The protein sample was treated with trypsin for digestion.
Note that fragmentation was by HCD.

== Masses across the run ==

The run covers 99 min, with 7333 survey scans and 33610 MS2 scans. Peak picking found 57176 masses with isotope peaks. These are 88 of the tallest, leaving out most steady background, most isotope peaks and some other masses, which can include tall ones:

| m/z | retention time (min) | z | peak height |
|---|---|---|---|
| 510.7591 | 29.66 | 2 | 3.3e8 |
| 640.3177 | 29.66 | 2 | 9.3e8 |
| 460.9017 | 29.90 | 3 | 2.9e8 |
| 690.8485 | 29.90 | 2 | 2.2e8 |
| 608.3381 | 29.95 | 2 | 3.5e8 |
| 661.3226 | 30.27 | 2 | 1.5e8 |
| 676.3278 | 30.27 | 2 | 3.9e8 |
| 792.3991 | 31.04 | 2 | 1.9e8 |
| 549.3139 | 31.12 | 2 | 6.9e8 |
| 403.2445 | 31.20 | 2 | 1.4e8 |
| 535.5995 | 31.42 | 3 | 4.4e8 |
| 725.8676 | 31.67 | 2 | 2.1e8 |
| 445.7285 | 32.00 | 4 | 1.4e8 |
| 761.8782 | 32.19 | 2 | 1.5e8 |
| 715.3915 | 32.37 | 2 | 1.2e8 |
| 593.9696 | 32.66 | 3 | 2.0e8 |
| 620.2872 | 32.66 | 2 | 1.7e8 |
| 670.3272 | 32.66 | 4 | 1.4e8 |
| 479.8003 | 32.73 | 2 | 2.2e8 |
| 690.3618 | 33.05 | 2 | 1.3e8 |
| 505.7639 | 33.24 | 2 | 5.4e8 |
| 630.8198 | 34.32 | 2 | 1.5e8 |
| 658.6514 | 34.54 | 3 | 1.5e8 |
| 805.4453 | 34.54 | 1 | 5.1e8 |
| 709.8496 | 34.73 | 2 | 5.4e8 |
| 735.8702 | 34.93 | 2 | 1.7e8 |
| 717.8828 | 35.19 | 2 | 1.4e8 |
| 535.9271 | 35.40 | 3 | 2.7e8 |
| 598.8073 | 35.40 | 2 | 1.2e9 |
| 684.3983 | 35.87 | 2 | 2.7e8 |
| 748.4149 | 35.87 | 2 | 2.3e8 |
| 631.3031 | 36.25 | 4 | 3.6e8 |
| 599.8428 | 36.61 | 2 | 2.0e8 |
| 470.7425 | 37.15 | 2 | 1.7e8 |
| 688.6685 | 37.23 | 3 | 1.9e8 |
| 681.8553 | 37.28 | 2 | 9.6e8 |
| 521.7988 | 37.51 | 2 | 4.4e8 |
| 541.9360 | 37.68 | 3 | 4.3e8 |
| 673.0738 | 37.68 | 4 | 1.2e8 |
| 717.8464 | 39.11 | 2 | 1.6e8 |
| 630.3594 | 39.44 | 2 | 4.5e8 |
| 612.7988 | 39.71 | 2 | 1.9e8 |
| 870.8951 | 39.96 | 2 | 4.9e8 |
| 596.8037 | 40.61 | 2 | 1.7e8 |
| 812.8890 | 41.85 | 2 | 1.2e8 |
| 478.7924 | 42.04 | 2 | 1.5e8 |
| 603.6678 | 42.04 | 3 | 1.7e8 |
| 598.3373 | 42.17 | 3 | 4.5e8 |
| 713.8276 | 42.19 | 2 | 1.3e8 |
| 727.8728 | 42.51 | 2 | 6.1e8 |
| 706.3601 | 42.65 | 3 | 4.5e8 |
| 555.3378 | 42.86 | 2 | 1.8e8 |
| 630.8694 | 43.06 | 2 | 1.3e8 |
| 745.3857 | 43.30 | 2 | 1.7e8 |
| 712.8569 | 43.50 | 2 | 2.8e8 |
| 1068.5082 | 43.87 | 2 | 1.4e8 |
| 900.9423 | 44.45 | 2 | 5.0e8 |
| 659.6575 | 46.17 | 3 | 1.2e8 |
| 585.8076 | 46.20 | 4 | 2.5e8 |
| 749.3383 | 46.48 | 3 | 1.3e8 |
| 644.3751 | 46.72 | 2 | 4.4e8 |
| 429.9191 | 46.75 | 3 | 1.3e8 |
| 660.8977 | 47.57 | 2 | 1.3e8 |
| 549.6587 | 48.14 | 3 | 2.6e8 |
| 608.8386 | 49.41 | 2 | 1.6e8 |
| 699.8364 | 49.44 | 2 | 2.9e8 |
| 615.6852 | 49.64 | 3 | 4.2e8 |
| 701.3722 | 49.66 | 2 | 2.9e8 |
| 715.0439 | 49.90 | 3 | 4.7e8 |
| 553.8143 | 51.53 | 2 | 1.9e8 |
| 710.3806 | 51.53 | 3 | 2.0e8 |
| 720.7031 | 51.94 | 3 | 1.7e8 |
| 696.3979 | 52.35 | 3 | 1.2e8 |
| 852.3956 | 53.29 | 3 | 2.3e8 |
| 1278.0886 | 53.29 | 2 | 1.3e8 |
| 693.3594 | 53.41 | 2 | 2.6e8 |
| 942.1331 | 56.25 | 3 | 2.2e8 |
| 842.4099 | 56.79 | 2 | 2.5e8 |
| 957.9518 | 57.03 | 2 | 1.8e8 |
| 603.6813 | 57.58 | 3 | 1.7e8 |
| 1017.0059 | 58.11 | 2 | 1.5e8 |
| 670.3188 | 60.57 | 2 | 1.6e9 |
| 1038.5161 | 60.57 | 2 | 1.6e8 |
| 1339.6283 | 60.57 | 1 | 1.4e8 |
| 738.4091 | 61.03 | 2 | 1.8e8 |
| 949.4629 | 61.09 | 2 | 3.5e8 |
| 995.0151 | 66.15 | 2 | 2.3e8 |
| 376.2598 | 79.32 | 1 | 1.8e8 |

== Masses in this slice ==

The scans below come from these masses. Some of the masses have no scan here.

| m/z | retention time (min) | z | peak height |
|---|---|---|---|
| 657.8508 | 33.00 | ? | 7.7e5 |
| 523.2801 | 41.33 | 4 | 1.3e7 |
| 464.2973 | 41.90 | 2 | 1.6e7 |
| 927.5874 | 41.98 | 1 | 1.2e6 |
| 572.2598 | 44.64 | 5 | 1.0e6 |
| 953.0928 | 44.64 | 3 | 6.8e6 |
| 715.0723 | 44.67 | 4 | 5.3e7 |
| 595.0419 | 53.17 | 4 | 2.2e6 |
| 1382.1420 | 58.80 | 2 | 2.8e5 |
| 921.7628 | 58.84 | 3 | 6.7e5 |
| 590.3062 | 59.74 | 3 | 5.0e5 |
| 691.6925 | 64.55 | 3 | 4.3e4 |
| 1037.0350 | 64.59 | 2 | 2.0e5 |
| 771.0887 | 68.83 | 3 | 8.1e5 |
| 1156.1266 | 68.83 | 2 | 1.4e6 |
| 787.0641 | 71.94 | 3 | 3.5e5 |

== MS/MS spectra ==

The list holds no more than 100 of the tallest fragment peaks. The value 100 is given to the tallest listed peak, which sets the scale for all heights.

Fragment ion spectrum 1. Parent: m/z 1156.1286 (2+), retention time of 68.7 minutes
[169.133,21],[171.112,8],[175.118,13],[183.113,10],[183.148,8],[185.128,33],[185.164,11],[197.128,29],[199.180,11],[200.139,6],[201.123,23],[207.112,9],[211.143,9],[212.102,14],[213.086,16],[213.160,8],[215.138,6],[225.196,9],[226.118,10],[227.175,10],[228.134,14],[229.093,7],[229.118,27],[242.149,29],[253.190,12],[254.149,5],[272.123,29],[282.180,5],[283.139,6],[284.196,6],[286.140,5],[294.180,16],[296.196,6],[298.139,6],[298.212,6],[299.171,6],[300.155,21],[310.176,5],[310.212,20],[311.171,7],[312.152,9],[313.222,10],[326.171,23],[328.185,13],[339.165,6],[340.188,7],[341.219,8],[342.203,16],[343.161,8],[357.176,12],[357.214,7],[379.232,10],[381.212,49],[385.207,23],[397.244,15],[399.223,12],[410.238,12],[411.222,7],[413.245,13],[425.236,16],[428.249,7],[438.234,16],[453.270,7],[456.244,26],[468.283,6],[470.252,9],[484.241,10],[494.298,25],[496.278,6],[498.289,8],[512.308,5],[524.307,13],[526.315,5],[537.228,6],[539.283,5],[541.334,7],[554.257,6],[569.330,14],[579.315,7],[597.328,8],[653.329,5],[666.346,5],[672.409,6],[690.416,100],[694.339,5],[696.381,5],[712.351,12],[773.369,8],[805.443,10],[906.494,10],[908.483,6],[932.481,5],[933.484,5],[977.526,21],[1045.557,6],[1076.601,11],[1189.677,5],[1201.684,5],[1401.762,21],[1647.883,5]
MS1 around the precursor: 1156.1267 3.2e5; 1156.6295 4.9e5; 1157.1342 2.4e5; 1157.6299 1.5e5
Identified fragments: b2 (185.128), b3 (242.149), internal GVD (272.123), internal LVA (284.196), y2 (294.180), internal PVI (310.212), internal DPV (312.152), a4 (313.222), internal PDL (326.171), internal VDL (328.185), b4 (341.219), internal DLL (342.203), y3 (381.212), internal IGVD (385.207), internal PVIS (397.244), internal DLVA (399.223), internal PDLV (425.236), a5 (428.249), b5-H2O (438.234), b5 (456.244), y4 (494.298), internal PDLVA (496.278), a6 (541.334), b6 (569.330), y6-H2O (672.409), y6 (690.416), y7 (805.443), y8 (906.494), y9 (977.526), y10 (1076.601), y11 (1189.677), y13 (1401.762)
Rank 1: AIGVDLLNNPDLVATDPVISFK (99%)

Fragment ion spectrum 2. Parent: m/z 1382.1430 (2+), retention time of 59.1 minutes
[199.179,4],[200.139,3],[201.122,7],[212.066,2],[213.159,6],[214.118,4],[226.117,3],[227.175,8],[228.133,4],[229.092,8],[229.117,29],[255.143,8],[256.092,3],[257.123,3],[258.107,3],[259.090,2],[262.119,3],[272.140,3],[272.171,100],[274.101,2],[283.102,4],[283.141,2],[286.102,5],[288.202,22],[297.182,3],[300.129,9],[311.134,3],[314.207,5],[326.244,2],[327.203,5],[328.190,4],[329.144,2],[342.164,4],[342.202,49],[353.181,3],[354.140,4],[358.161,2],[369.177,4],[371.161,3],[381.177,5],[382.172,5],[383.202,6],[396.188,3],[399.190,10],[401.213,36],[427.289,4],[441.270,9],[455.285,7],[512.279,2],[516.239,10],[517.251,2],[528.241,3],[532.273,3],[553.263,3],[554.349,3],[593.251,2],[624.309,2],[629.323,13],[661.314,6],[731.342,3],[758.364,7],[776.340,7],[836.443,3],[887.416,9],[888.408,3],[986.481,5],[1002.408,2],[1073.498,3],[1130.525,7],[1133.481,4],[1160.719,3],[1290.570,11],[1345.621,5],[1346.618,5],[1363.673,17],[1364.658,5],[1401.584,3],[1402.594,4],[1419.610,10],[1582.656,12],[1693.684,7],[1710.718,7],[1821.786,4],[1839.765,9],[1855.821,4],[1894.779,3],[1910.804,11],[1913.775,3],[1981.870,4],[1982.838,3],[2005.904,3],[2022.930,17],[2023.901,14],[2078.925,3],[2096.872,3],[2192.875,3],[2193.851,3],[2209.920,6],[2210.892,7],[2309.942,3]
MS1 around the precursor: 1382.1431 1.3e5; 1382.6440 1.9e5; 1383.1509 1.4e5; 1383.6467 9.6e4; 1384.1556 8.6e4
Identified fragments: internal IL-CO (199.179), a2 (201.122), internal LV (213.159), internal VN (214.118), internal IL (227.175), internal NN (229.092), b2 (229.117), y2-NH3 (255.143), internal NAA (257.123), internal EQ (258.107), internal EE (259.090), y2 (272.171), internal NNA (300.129), internal AEQ-H2O (311.134), a3 (314.207), internal ILV (326.244), internal LVN (327.203), internal AEQ (329.144), b3 (342.202), internal VEE (358.161), y3-H2O (383.202), y3 (401.213), a4 (427.289), internal DILV (441.270), b4 (455.285), y4 (516.239), b5 (554.349), y5 (629.323), y6 (758.364), b8-NH3 (836.443), y7 (887.416), y8 (986.481), y9 (1073.498), y10 (1130.525), y11 (1290.570), y12-H2O (1401.584), y12-NH3 (1402.594), y12 (1419.610), y13 (1582.656), y14-NH3 (1693.684), y14 (1710.718), y15 (1839.765), y16 (1910.804), b18 (2005.904), y19-NH3 (2192.875), y19 (2209.920)
Rank 1: IDILVNNAAEQYEC[Carbamidomethyl]GSVEEIDEPR (99%)

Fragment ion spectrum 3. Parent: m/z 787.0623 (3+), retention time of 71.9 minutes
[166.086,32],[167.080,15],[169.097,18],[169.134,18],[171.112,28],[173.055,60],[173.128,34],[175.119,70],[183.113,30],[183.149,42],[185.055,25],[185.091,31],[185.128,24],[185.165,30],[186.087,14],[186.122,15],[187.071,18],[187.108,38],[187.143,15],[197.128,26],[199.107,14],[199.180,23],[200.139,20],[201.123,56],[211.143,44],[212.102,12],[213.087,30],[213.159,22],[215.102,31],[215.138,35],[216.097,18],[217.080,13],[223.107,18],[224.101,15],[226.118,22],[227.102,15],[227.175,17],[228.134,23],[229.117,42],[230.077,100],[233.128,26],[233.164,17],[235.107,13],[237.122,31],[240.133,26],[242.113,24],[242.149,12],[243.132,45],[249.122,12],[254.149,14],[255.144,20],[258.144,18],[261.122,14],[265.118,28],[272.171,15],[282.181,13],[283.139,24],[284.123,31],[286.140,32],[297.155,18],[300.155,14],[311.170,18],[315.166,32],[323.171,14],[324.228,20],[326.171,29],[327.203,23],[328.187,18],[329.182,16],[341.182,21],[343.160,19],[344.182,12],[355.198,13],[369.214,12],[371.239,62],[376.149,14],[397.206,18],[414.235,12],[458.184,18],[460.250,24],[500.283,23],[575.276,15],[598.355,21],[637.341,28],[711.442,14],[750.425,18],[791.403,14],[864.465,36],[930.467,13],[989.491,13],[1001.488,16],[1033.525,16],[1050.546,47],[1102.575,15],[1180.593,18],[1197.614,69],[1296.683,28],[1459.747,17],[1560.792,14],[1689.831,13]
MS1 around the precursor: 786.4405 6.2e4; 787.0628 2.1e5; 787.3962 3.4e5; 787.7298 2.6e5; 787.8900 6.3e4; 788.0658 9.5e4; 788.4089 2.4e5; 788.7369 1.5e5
Identified fragments: b2 (173.055), y1 (175.119), y3²⁺ (186.122), internal GGI (228.134), b3 (230.077), internal GID (286.140), a4 (315.166), internal EPV (326.171), internal IDV (328.187), b4 (343.160), internal IET (344.182), y3 (371.239), b5 (458.184), y4 (500.283), y5 (637.341), y6 (750.425), y7 (864.465), y8-NH3 (1033.525), y8 (1050.546), y9-NH3 (1180.593), y9 (1197.614), y10 (1296.683), y11 (1459.747), y12 (1560.792), y13 (1689.831)
Rank 1: DGGIDVIETYVFWNLHEPVR (50%); alternatively DGGLDVIETYVFWNLHEPVR (50%)
Leucine and isoleucine cannot be told apart here.

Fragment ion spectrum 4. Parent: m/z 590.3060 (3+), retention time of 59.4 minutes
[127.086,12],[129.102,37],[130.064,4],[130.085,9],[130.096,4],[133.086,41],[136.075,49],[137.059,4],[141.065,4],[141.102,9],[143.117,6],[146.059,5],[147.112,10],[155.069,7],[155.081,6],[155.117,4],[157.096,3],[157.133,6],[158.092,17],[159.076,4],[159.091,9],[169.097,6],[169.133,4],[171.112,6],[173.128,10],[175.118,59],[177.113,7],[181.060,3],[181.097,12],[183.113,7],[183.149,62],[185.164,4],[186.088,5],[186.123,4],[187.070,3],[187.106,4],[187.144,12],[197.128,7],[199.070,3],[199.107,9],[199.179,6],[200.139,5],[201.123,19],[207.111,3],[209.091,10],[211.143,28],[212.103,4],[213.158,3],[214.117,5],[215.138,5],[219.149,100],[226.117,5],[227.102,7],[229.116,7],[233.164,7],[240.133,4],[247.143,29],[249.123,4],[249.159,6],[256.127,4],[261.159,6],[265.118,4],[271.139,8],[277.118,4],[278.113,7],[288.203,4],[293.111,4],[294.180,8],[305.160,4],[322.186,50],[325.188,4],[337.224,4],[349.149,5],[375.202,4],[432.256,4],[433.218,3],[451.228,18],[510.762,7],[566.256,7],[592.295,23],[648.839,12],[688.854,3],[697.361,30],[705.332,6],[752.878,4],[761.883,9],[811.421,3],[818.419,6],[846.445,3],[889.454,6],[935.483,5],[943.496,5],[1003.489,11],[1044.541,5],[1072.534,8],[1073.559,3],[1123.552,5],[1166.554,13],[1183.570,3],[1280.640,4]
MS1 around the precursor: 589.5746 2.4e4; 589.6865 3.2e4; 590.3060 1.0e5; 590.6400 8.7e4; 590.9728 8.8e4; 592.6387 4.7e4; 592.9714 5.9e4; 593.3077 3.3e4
Identified fragments: imm(Y) (136.075), y1-NH3 (158.092), y1 (175.118), internal PI-CO (183.149), internal NA (186.088), internal EP-CO (199.107), internal VE-CO (201.123), internal EP-H2O (209.091), internal PI (211.143), a2 (219.149), y3²⁺ (226.117), internal EP (227.102), internal VE (229.116), b2 (247.143), internal EF-CO (249.123), internal EF (277.118), internal YN (278.113), y2-NH3 (305.160), y2 (322.186), internal YNA (349.149), y3-H2O (433.218), y3 (451.228), y8²⁺ (510.762), y4 (566.256), y9²⁺ (592.295), y10²⁺ (648.839), y11-NH3²⁺ (688.854), y11²⁺ (697.361), y5-NH3 (705.332), y12-H2O²⁺ (752.878), y12²⁺ (761.883), y13²⁺ (811.421), y6-NH3 (818.419), y7-NH3 (889.454), y8-NH3 (1003.489), y9-NH3 (1166.554)
Rank 1: FVEPIYNAIRDEFR (99%)

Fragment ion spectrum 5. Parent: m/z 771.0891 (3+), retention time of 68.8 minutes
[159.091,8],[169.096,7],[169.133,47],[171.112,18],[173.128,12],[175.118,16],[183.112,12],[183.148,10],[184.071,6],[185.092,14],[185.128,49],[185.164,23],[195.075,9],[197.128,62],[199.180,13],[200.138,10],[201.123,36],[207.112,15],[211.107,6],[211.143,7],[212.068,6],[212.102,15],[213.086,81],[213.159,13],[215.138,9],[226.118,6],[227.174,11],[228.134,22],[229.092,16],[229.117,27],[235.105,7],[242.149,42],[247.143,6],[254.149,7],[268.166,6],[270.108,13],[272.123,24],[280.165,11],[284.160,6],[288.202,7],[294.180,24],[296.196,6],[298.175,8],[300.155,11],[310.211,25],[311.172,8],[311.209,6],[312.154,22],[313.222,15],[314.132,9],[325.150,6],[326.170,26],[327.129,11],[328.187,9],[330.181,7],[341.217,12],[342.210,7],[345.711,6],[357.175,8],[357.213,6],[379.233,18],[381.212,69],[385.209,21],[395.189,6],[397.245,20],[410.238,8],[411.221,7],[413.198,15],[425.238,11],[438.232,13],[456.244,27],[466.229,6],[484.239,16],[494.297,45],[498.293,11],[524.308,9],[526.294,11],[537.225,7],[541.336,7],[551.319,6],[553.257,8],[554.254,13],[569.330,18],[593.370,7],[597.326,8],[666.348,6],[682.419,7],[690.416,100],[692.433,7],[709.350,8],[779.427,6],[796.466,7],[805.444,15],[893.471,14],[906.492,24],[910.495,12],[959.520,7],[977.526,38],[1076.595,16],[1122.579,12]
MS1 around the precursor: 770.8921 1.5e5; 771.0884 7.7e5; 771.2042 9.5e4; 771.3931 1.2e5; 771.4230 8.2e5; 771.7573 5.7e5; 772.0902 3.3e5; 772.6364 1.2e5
Same neutral mass as scan 1, in a different charge state and at about the same time. Recurring here: that scan's y2, y3, y4, y6, y7, y8, y9 and y10.
Identified fragments: b2 (185.128), b3 (242.149), internal GVD (272.123), y2 (294.180), internal PVI (310.211), internal DPV (312.154), a4 (313.222), internal TDP (314.132), internal PDL (326.170), internal NPD (327.129), internal VDL (328.187), b4 (341.217), y6²⁺ (345.711), y3 (381.212), internal IGVD (385.209), internal PVIS (397.245), internal PDLV (425.238), b5-H2O (438.232), b5 (456.244), y4 (494.297), a6 (541.336), b6-H2O (551.319), b6 (569.330), y5 (593.370), internal PDLVAT (597.326), b7 (682.419), y6 (690.416), b8-NH3 (779.427), y7 (805.444), b9-NH3 (893.471), y8 (906.492), b9 (910.495), y9-H2O (959.520), y9 (977.526), y10 (1076.595), b11 (1122.579)
Rank 1: AIGVDLLNNPDLVATDPVISFK (99%)

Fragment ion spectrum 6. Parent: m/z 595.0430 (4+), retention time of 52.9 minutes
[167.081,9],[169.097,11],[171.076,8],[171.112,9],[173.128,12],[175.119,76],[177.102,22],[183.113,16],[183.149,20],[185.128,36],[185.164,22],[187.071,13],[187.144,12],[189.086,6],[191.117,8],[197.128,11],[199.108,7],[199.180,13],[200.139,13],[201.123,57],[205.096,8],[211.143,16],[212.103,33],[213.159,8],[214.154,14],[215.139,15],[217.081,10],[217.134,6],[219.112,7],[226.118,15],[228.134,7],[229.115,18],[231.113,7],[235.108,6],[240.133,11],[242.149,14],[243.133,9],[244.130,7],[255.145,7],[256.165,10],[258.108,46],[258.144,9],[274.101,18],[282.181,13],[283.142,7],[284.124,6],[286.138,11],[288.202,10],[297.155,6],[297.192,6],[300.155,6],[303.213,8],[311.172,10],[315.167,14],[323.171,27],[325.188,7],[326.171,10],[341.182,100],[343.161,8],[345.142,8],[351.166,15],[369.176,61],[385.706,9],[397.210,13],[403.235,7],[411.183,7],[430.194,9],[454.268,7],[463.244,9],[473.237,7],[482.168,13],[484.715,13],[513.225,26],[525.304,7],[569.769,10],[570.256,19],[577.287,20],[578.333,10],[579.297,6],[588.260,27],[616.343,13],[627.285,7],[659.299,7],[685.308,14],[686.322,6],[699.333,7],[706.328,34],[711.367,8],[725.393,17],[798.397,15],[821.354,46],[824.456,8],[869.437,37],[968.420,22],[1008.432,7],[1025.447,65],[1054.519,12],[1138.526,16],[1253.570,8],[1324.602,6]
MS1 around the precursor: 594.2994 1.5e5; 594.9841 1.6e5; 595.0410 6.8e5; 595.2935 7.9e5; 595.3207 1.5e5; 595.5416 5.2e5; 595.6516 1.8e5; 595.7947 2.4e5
Identified fragments: y1 (175.119), internal ALA (256.165), internal ADA (258.108), b3 (274.101), internal PLA (282.181), internal DLG (286.138), internal ADL (300.155), y2 (303.213), internal DAK (315.167), internal DPL (326.171), internal KDP (341.182), b7²⁺ (343.161), b4 (345.142), internal DPLA (397.210), y6²⁺ (411.183), internal DAKD (430.194), internal KDPL (454.268), y3 (463.244), b5 (473.237), y7²⁺ (484.715), y8²⁺ (513.225), y9²⁺ (569.769), b6-H2O (570.256), y4 (577.287), b6 (588.260), y10²⁺ (627.285), b7 (685.308), y5 (706.328), b8 (798.397), y6 (821.354), b9 (869.437), y7 (968.420), y8-NH3 (1008.432), y8 (1025.447), y9 (1138.526), y10 (1253.570), y11 (1324.602)
Rank 1: SADAKDPLALAADLGFDENC[Carbamidomethyl]KR (99%)

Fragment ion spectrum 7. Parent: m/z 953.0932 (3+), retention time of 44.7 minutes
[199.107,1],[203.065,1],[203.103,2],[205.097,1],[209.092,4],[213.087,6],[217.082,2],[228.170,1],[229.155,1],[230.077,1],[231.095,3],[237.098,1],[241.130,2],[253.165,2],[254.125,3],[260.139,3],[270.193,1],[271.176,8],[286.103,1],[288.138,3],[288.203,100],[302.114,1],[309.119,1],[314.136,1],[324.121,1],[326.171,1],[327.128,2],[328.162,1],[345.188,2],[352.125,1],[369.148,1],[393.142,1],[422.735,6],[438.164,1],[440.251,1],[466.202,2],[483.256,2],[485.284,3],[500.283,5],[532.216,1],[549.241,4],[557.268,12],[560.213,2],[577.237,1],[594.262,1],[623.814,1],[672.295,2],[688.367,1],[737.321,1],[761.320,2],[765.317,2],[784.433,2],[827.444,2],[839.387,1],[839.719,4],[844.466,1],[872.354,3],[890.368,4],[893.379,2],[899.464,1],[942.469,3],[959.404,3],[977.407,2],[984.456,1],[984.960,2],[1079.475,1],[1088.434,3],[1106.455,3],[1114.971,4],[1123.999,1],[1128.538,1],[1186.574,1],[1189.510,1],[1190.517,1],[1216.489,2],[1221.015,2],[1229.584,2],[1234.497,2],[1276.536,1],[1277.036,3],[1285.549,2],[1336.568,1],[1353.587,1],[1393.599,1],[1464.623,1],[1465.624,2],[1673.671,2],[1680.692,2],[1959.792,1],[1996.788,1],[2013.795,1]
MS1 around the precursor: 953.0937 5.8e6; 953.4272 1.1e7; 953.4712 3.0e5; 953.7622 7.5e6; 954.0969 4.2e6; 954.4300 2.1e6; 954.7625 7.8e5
Identified fragments: a2 (199.107), internal DS (203.065), internal GF (205.097), b2-H2O (209.092), internal PD (213.087), internal SE (217.082), internal DN (230.077), y2-H2O (270.193), y2-NH3 (271.176), y2 (288.203), internal WD (302.114), a3 (314.136), b3-H2O (324.121), internal PDL (326.171), internal PDN (327.128), internal STR (345.188), y7²⁺ (422.735), b4-H2O (438.164), y4-NH3 (483.256), y4 (500.283), internal DNRY (549.241), b5-H2O (594.262), y10²⁺ (623.814), internal PDNRYD (761.320), y7-NH3 (827.444), y21³⁺ (839.387), y7 (844.466), b7-H2O (872.354), b7 (890.368), y8-NH3 (942.469), b8-H2O (959.404), b8 (977.407), y17²⁺ (984.456), y17²⁺+i (984.960), b9-H2O (1088.434), b9 (1106.455), y19-NH3²⁺ (1114.971), y9-NH3 (1128.538), b11-H2O (1216.489), y10-NH3 (1229.584), b11 (1234.497), b22-H2O²⁺ (1276.536), b22-NH3²⁺ (1277.036), b22²⁺ (1285.549), b13-H2O (1464.623), b13-H2O+i (1465.624), b17-NH3 (1996.788), b17 (2013.795)
Rank 1: EPDNRYDSEAGFTETWDSTRPDLR (90%)

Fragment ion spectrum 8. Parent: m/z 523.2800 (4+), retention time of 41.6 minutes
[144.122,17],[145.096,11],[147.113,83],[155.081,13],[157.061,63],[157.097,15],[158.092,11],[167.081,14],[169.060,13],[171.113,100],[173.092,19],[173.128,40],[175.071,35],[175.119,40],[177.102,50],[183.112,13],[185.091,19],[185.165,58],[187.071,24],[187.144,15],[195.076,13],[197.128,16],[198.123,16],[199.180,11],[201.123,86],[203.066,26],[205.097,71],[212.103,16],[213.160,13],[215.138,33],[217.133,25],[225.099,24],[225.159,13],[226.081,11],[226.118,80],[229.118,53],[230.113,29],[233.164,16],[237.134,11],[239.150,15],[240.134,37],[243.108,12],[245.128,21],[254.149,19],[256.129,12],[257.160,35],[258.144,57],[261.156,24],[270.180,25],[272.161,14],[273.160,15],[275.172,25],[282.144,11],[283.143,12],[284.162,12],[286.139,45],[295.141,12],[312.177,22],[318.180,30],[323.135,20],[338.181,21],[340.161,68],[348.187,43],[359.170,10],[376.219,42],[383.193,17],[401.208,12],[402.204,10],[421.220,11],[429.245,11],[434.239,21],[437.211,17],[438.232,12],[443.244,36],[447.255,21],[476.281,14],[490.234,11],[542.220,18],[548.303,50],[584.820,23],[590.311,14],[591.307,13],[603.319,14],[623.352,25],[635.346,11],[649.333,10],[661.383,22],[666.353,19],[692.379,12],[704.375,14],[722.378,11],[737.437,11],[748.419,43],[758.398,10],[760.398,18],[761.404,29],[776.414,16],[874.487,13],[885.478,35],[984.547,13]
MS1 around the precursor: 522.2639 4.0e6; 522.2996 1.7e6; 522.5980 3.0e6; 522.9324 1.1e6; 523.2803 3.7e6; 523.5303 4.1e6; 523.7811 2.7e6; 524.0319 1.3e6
Identified fragments: none made
Rank 1: no confident match

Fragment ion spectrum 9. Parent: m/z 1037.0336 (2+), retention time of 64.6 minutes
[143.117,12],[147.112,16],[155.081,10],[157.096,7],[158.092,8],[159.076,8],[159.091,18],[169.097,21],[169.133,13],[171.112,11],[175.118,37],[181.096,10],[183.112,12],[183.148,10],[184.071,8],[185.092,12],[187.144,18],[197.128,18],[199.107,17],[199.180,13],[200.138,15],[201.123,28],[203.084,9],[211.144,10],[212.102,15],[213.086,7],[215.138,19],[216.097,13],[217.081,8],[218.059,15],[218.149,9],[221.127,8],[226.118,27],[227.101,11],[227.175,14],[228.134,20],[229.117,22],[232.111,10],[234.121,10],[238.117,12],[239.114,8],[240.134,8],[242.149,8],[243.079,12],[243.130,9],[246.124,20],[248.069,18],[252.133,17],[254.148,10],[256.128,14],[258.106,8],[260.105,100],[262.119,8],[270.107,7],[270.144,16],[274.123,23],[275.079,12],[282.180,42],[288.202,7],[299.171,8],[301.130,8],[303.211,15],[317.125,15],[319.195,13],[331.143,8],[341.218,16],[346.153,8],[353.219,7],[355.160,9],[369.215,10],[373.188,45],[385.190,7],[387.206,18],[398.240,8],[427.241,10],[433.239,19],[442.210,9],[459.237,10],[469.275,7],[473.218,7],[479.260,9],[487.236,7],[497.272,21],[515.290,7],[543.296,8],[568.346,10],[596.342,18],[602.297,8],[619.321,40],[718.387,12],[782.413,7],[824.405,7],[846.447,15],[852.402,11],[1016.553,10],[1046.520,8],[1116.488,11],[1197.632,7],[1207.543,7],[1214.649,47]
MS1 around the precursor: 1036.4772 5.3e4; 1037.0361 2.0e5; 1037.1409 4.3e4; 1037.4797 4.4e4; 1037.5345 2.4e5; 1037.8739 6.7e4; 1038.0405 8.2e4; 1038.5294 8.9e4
Identified fragments: y1 (147.112), imm(W) (159.091), y2-H2O (200.138), y2-NH3 (201.123), y2 (218.149), internal GLG (228.134), a2 (232.111), internal PTG-H2O (238.117), internal LGA (242.149), internal GVP (254.148), internal PTG (256.128), b2 (260.105), internal GC[Carbamidomethyl]G (275.079), internal GLGA (299.171), internal C[Carbamidomethyl]GV (317.125), y3 (319.195), internal LGC[Carbamidomethyl] (331.143), internal LGAV (341.218), internal PTGL (369.215), b3 (373.188), internal C[Carbamidomethyl]LL (387.206), y4 (433.239), internal PTGLGA (497.272), b5 (543.296), y5-NH3 (602.297), y5 (619.321), y6 (718.387), y8 (846.447), y10 (1016.553), y12-NH3 (1197.632), y12 (1214.649)
Rank 1: VC[Carbamidomethyl]LLGC[Carbamidomethyl]GVPTGLGAVWNTAK (99%)

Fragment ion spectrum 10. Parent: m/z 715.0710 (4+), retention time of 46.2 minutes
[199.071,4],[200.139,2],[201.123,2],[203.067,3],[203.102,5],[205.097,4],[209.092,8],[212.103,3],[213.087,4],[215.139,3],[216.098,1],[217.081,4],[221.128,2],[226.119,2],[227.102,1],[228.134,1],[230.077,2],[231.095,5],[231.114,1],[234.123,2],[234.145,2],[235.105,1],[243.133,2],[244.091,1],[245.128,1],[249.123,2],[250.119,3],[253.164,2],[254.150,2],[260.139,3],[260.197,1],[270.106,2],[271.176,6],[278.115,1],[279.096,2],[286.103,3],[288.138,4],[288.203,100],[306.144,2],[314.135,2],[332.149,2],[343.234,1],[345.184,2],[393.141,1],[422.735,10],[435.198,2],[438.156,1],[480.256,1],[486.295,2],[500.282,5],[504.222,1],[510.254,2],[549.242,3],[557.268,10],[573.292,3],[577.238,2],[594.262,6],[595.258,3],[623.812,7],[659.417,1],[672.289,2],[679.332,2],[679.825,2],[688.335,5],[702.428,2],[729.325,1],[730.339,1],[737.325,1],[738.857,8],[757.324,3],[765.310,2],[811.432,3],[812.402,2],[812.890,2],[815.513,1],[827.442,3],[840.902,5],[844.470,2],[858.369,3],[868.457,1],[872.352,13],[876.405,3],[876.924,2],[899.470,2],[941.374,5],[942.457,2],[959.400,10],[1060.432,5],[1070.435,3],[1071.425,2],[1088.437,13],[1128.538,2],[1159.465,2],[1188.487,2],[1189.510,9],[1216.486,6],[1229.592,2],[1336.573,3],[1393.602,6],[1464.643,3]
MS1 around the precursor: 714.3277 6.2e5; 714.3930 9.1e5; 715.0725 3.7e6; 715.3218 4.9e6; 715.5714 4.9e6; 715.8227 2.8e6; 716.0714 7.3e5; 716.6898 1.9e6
Same neutral mass as scan 7, in a different charge state. Shared peaks include that scan's y2, y4, y7, y7²⁺ and y10²⁺.
Identified fragments: internal SE-H2O (199.071), internal DS (203.067), internal GF (205.097), b2-H2O (209.092), internal PD (213.087), internal SE (217.081), internal FT-CO (221.128), b2 (227.102), internal DN (230.077), internal FT-H2O (231.114), internal FT (249.123), y2-NH3 (271.176), internal YD (279.096), y2 (288.203), internal GFT (306.144), a3 (314.135), y7²⁺ (422.735), internal RYD (435.198), b4-H2O (438.156), y4 (500.282), internal DNRY (549.242), y9²⁺ (573.292), b5-H2O (594.262), y10²⁺ (623.812), y11-H2O²⁺ (679.332), y11-NH3²⁺ (679.825), y11²⁺ (688.335), y12-NH3²⁺ (730.339), y12²⁺ (738.857), b6-H2O (757.324), y13²⁺ (812.402), y7-NH3 (827.442), y14²⁺ (840.902), y7 (844.470), b7-H2O (872.352), b16-NH3²⁺ (941.374), y8-NH3 (942.457), b9-H2O (1088.437), y9-NH3 (1128.538), b10-H2O (1159.465), b11-H2O (1216.486), y10-NH3 (1229.592)
Rank 1: EPDNRYDSEAGFTETWDSTRPDLR (99%)

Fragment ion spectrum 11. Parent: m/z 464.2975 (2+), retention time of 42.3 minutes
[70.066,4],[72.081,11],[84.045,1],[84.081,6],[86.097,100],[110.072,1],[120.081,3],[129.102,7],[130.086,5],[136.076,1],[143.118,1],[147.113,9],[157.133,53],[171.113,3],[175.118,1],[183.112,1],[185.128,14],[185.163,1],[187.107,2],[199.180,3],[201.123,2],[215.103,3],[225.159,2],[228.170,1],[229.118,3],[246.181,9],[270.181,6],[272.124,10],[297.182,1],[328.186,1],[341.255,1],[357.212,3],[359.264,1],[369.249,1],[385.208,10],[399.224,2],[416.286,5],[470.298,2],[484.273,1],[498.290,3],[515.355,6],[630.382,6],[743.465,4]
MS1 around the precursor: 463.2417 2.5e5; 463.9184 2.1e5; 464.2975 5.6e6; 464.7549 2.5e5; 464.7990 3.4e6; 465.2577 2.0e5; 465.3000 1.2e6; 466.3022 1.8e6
Identified fragments: imm(V) (72.081), imm(K-NH3) (84.081), imm(L/I) (86.097), y1-H2O (129.102), y1-NH3 (130.086), internal GL-CO (143.118), y1 (147.113), a2 (157.133), internal GL (171.113), b2 (185.128), internal DV-CO (187.107), internal LD-CO (201.123), internal DV (215.103), y2-H2O (228.170), internal LD (229.118), y2 (246.181), internal VGL (270.181), internal DVG (272.124), internal LDV (328.186), y3-H2O (341.255), y3 (359.264), internal VGLV (369.249), internal LDVG (385.208), y4 (416.286), y5 (515.355), y6 (630.382), y7 (743.465)
Rank 1: ALLDVGLVK (99%)

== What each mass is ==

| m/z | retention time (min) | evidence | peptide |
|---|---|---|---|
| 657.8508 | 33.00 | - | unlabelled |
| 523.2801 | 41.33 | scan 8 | unlabelled |
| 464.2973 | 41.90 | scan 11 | ALLDVGLVK |
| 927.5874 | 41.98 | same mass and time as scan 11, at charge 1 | ALLDVGLVK |
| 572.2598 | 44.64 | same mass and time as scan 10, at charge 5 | EPDNRYDSEAGFTETWDSTRPDLR |
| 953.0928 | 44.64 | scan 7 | EPDNRYDSEAGFTETWDSTRPDLR |
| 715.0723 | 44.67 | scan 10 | EPDNRYDSEAGFTETWDSTRPDLR |
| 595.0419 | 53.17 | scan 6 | SADAKDPLALAADLGFDENC[Carbamidomethyl]KR |
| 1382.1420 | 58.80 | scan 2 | IDILVNNAAEQYEC[Carbamidomethyl]GSVEEIDEPR |
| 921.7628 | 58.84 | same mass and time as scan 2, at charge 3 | IDILVNNAAEQYEC[Carbamidomethyl]GSVEEIDEPR |
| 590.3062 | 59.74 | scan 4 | FVEPIYNAIRDEFR |
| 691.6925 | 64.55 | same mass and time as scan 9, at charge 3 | VC[Carbamidomethyl]LLGC[Carbamidomethyl]GVPTGLGAVWNTAK |
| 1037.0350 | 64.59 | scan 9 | VC[Carbamidomethyl]LLGC[Carbamidomethyl]GVPTGLGAVWNTAK |
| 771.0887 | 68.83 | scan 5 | AIGVDLLNNPDLVATDPVISFK |
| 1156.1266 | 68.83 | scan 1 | AIGVDLLNNPDLVATDPVISFK |
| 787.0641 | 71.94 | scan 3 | DGGIDVIETYVFWNLHEPVR (I or L uncertain) |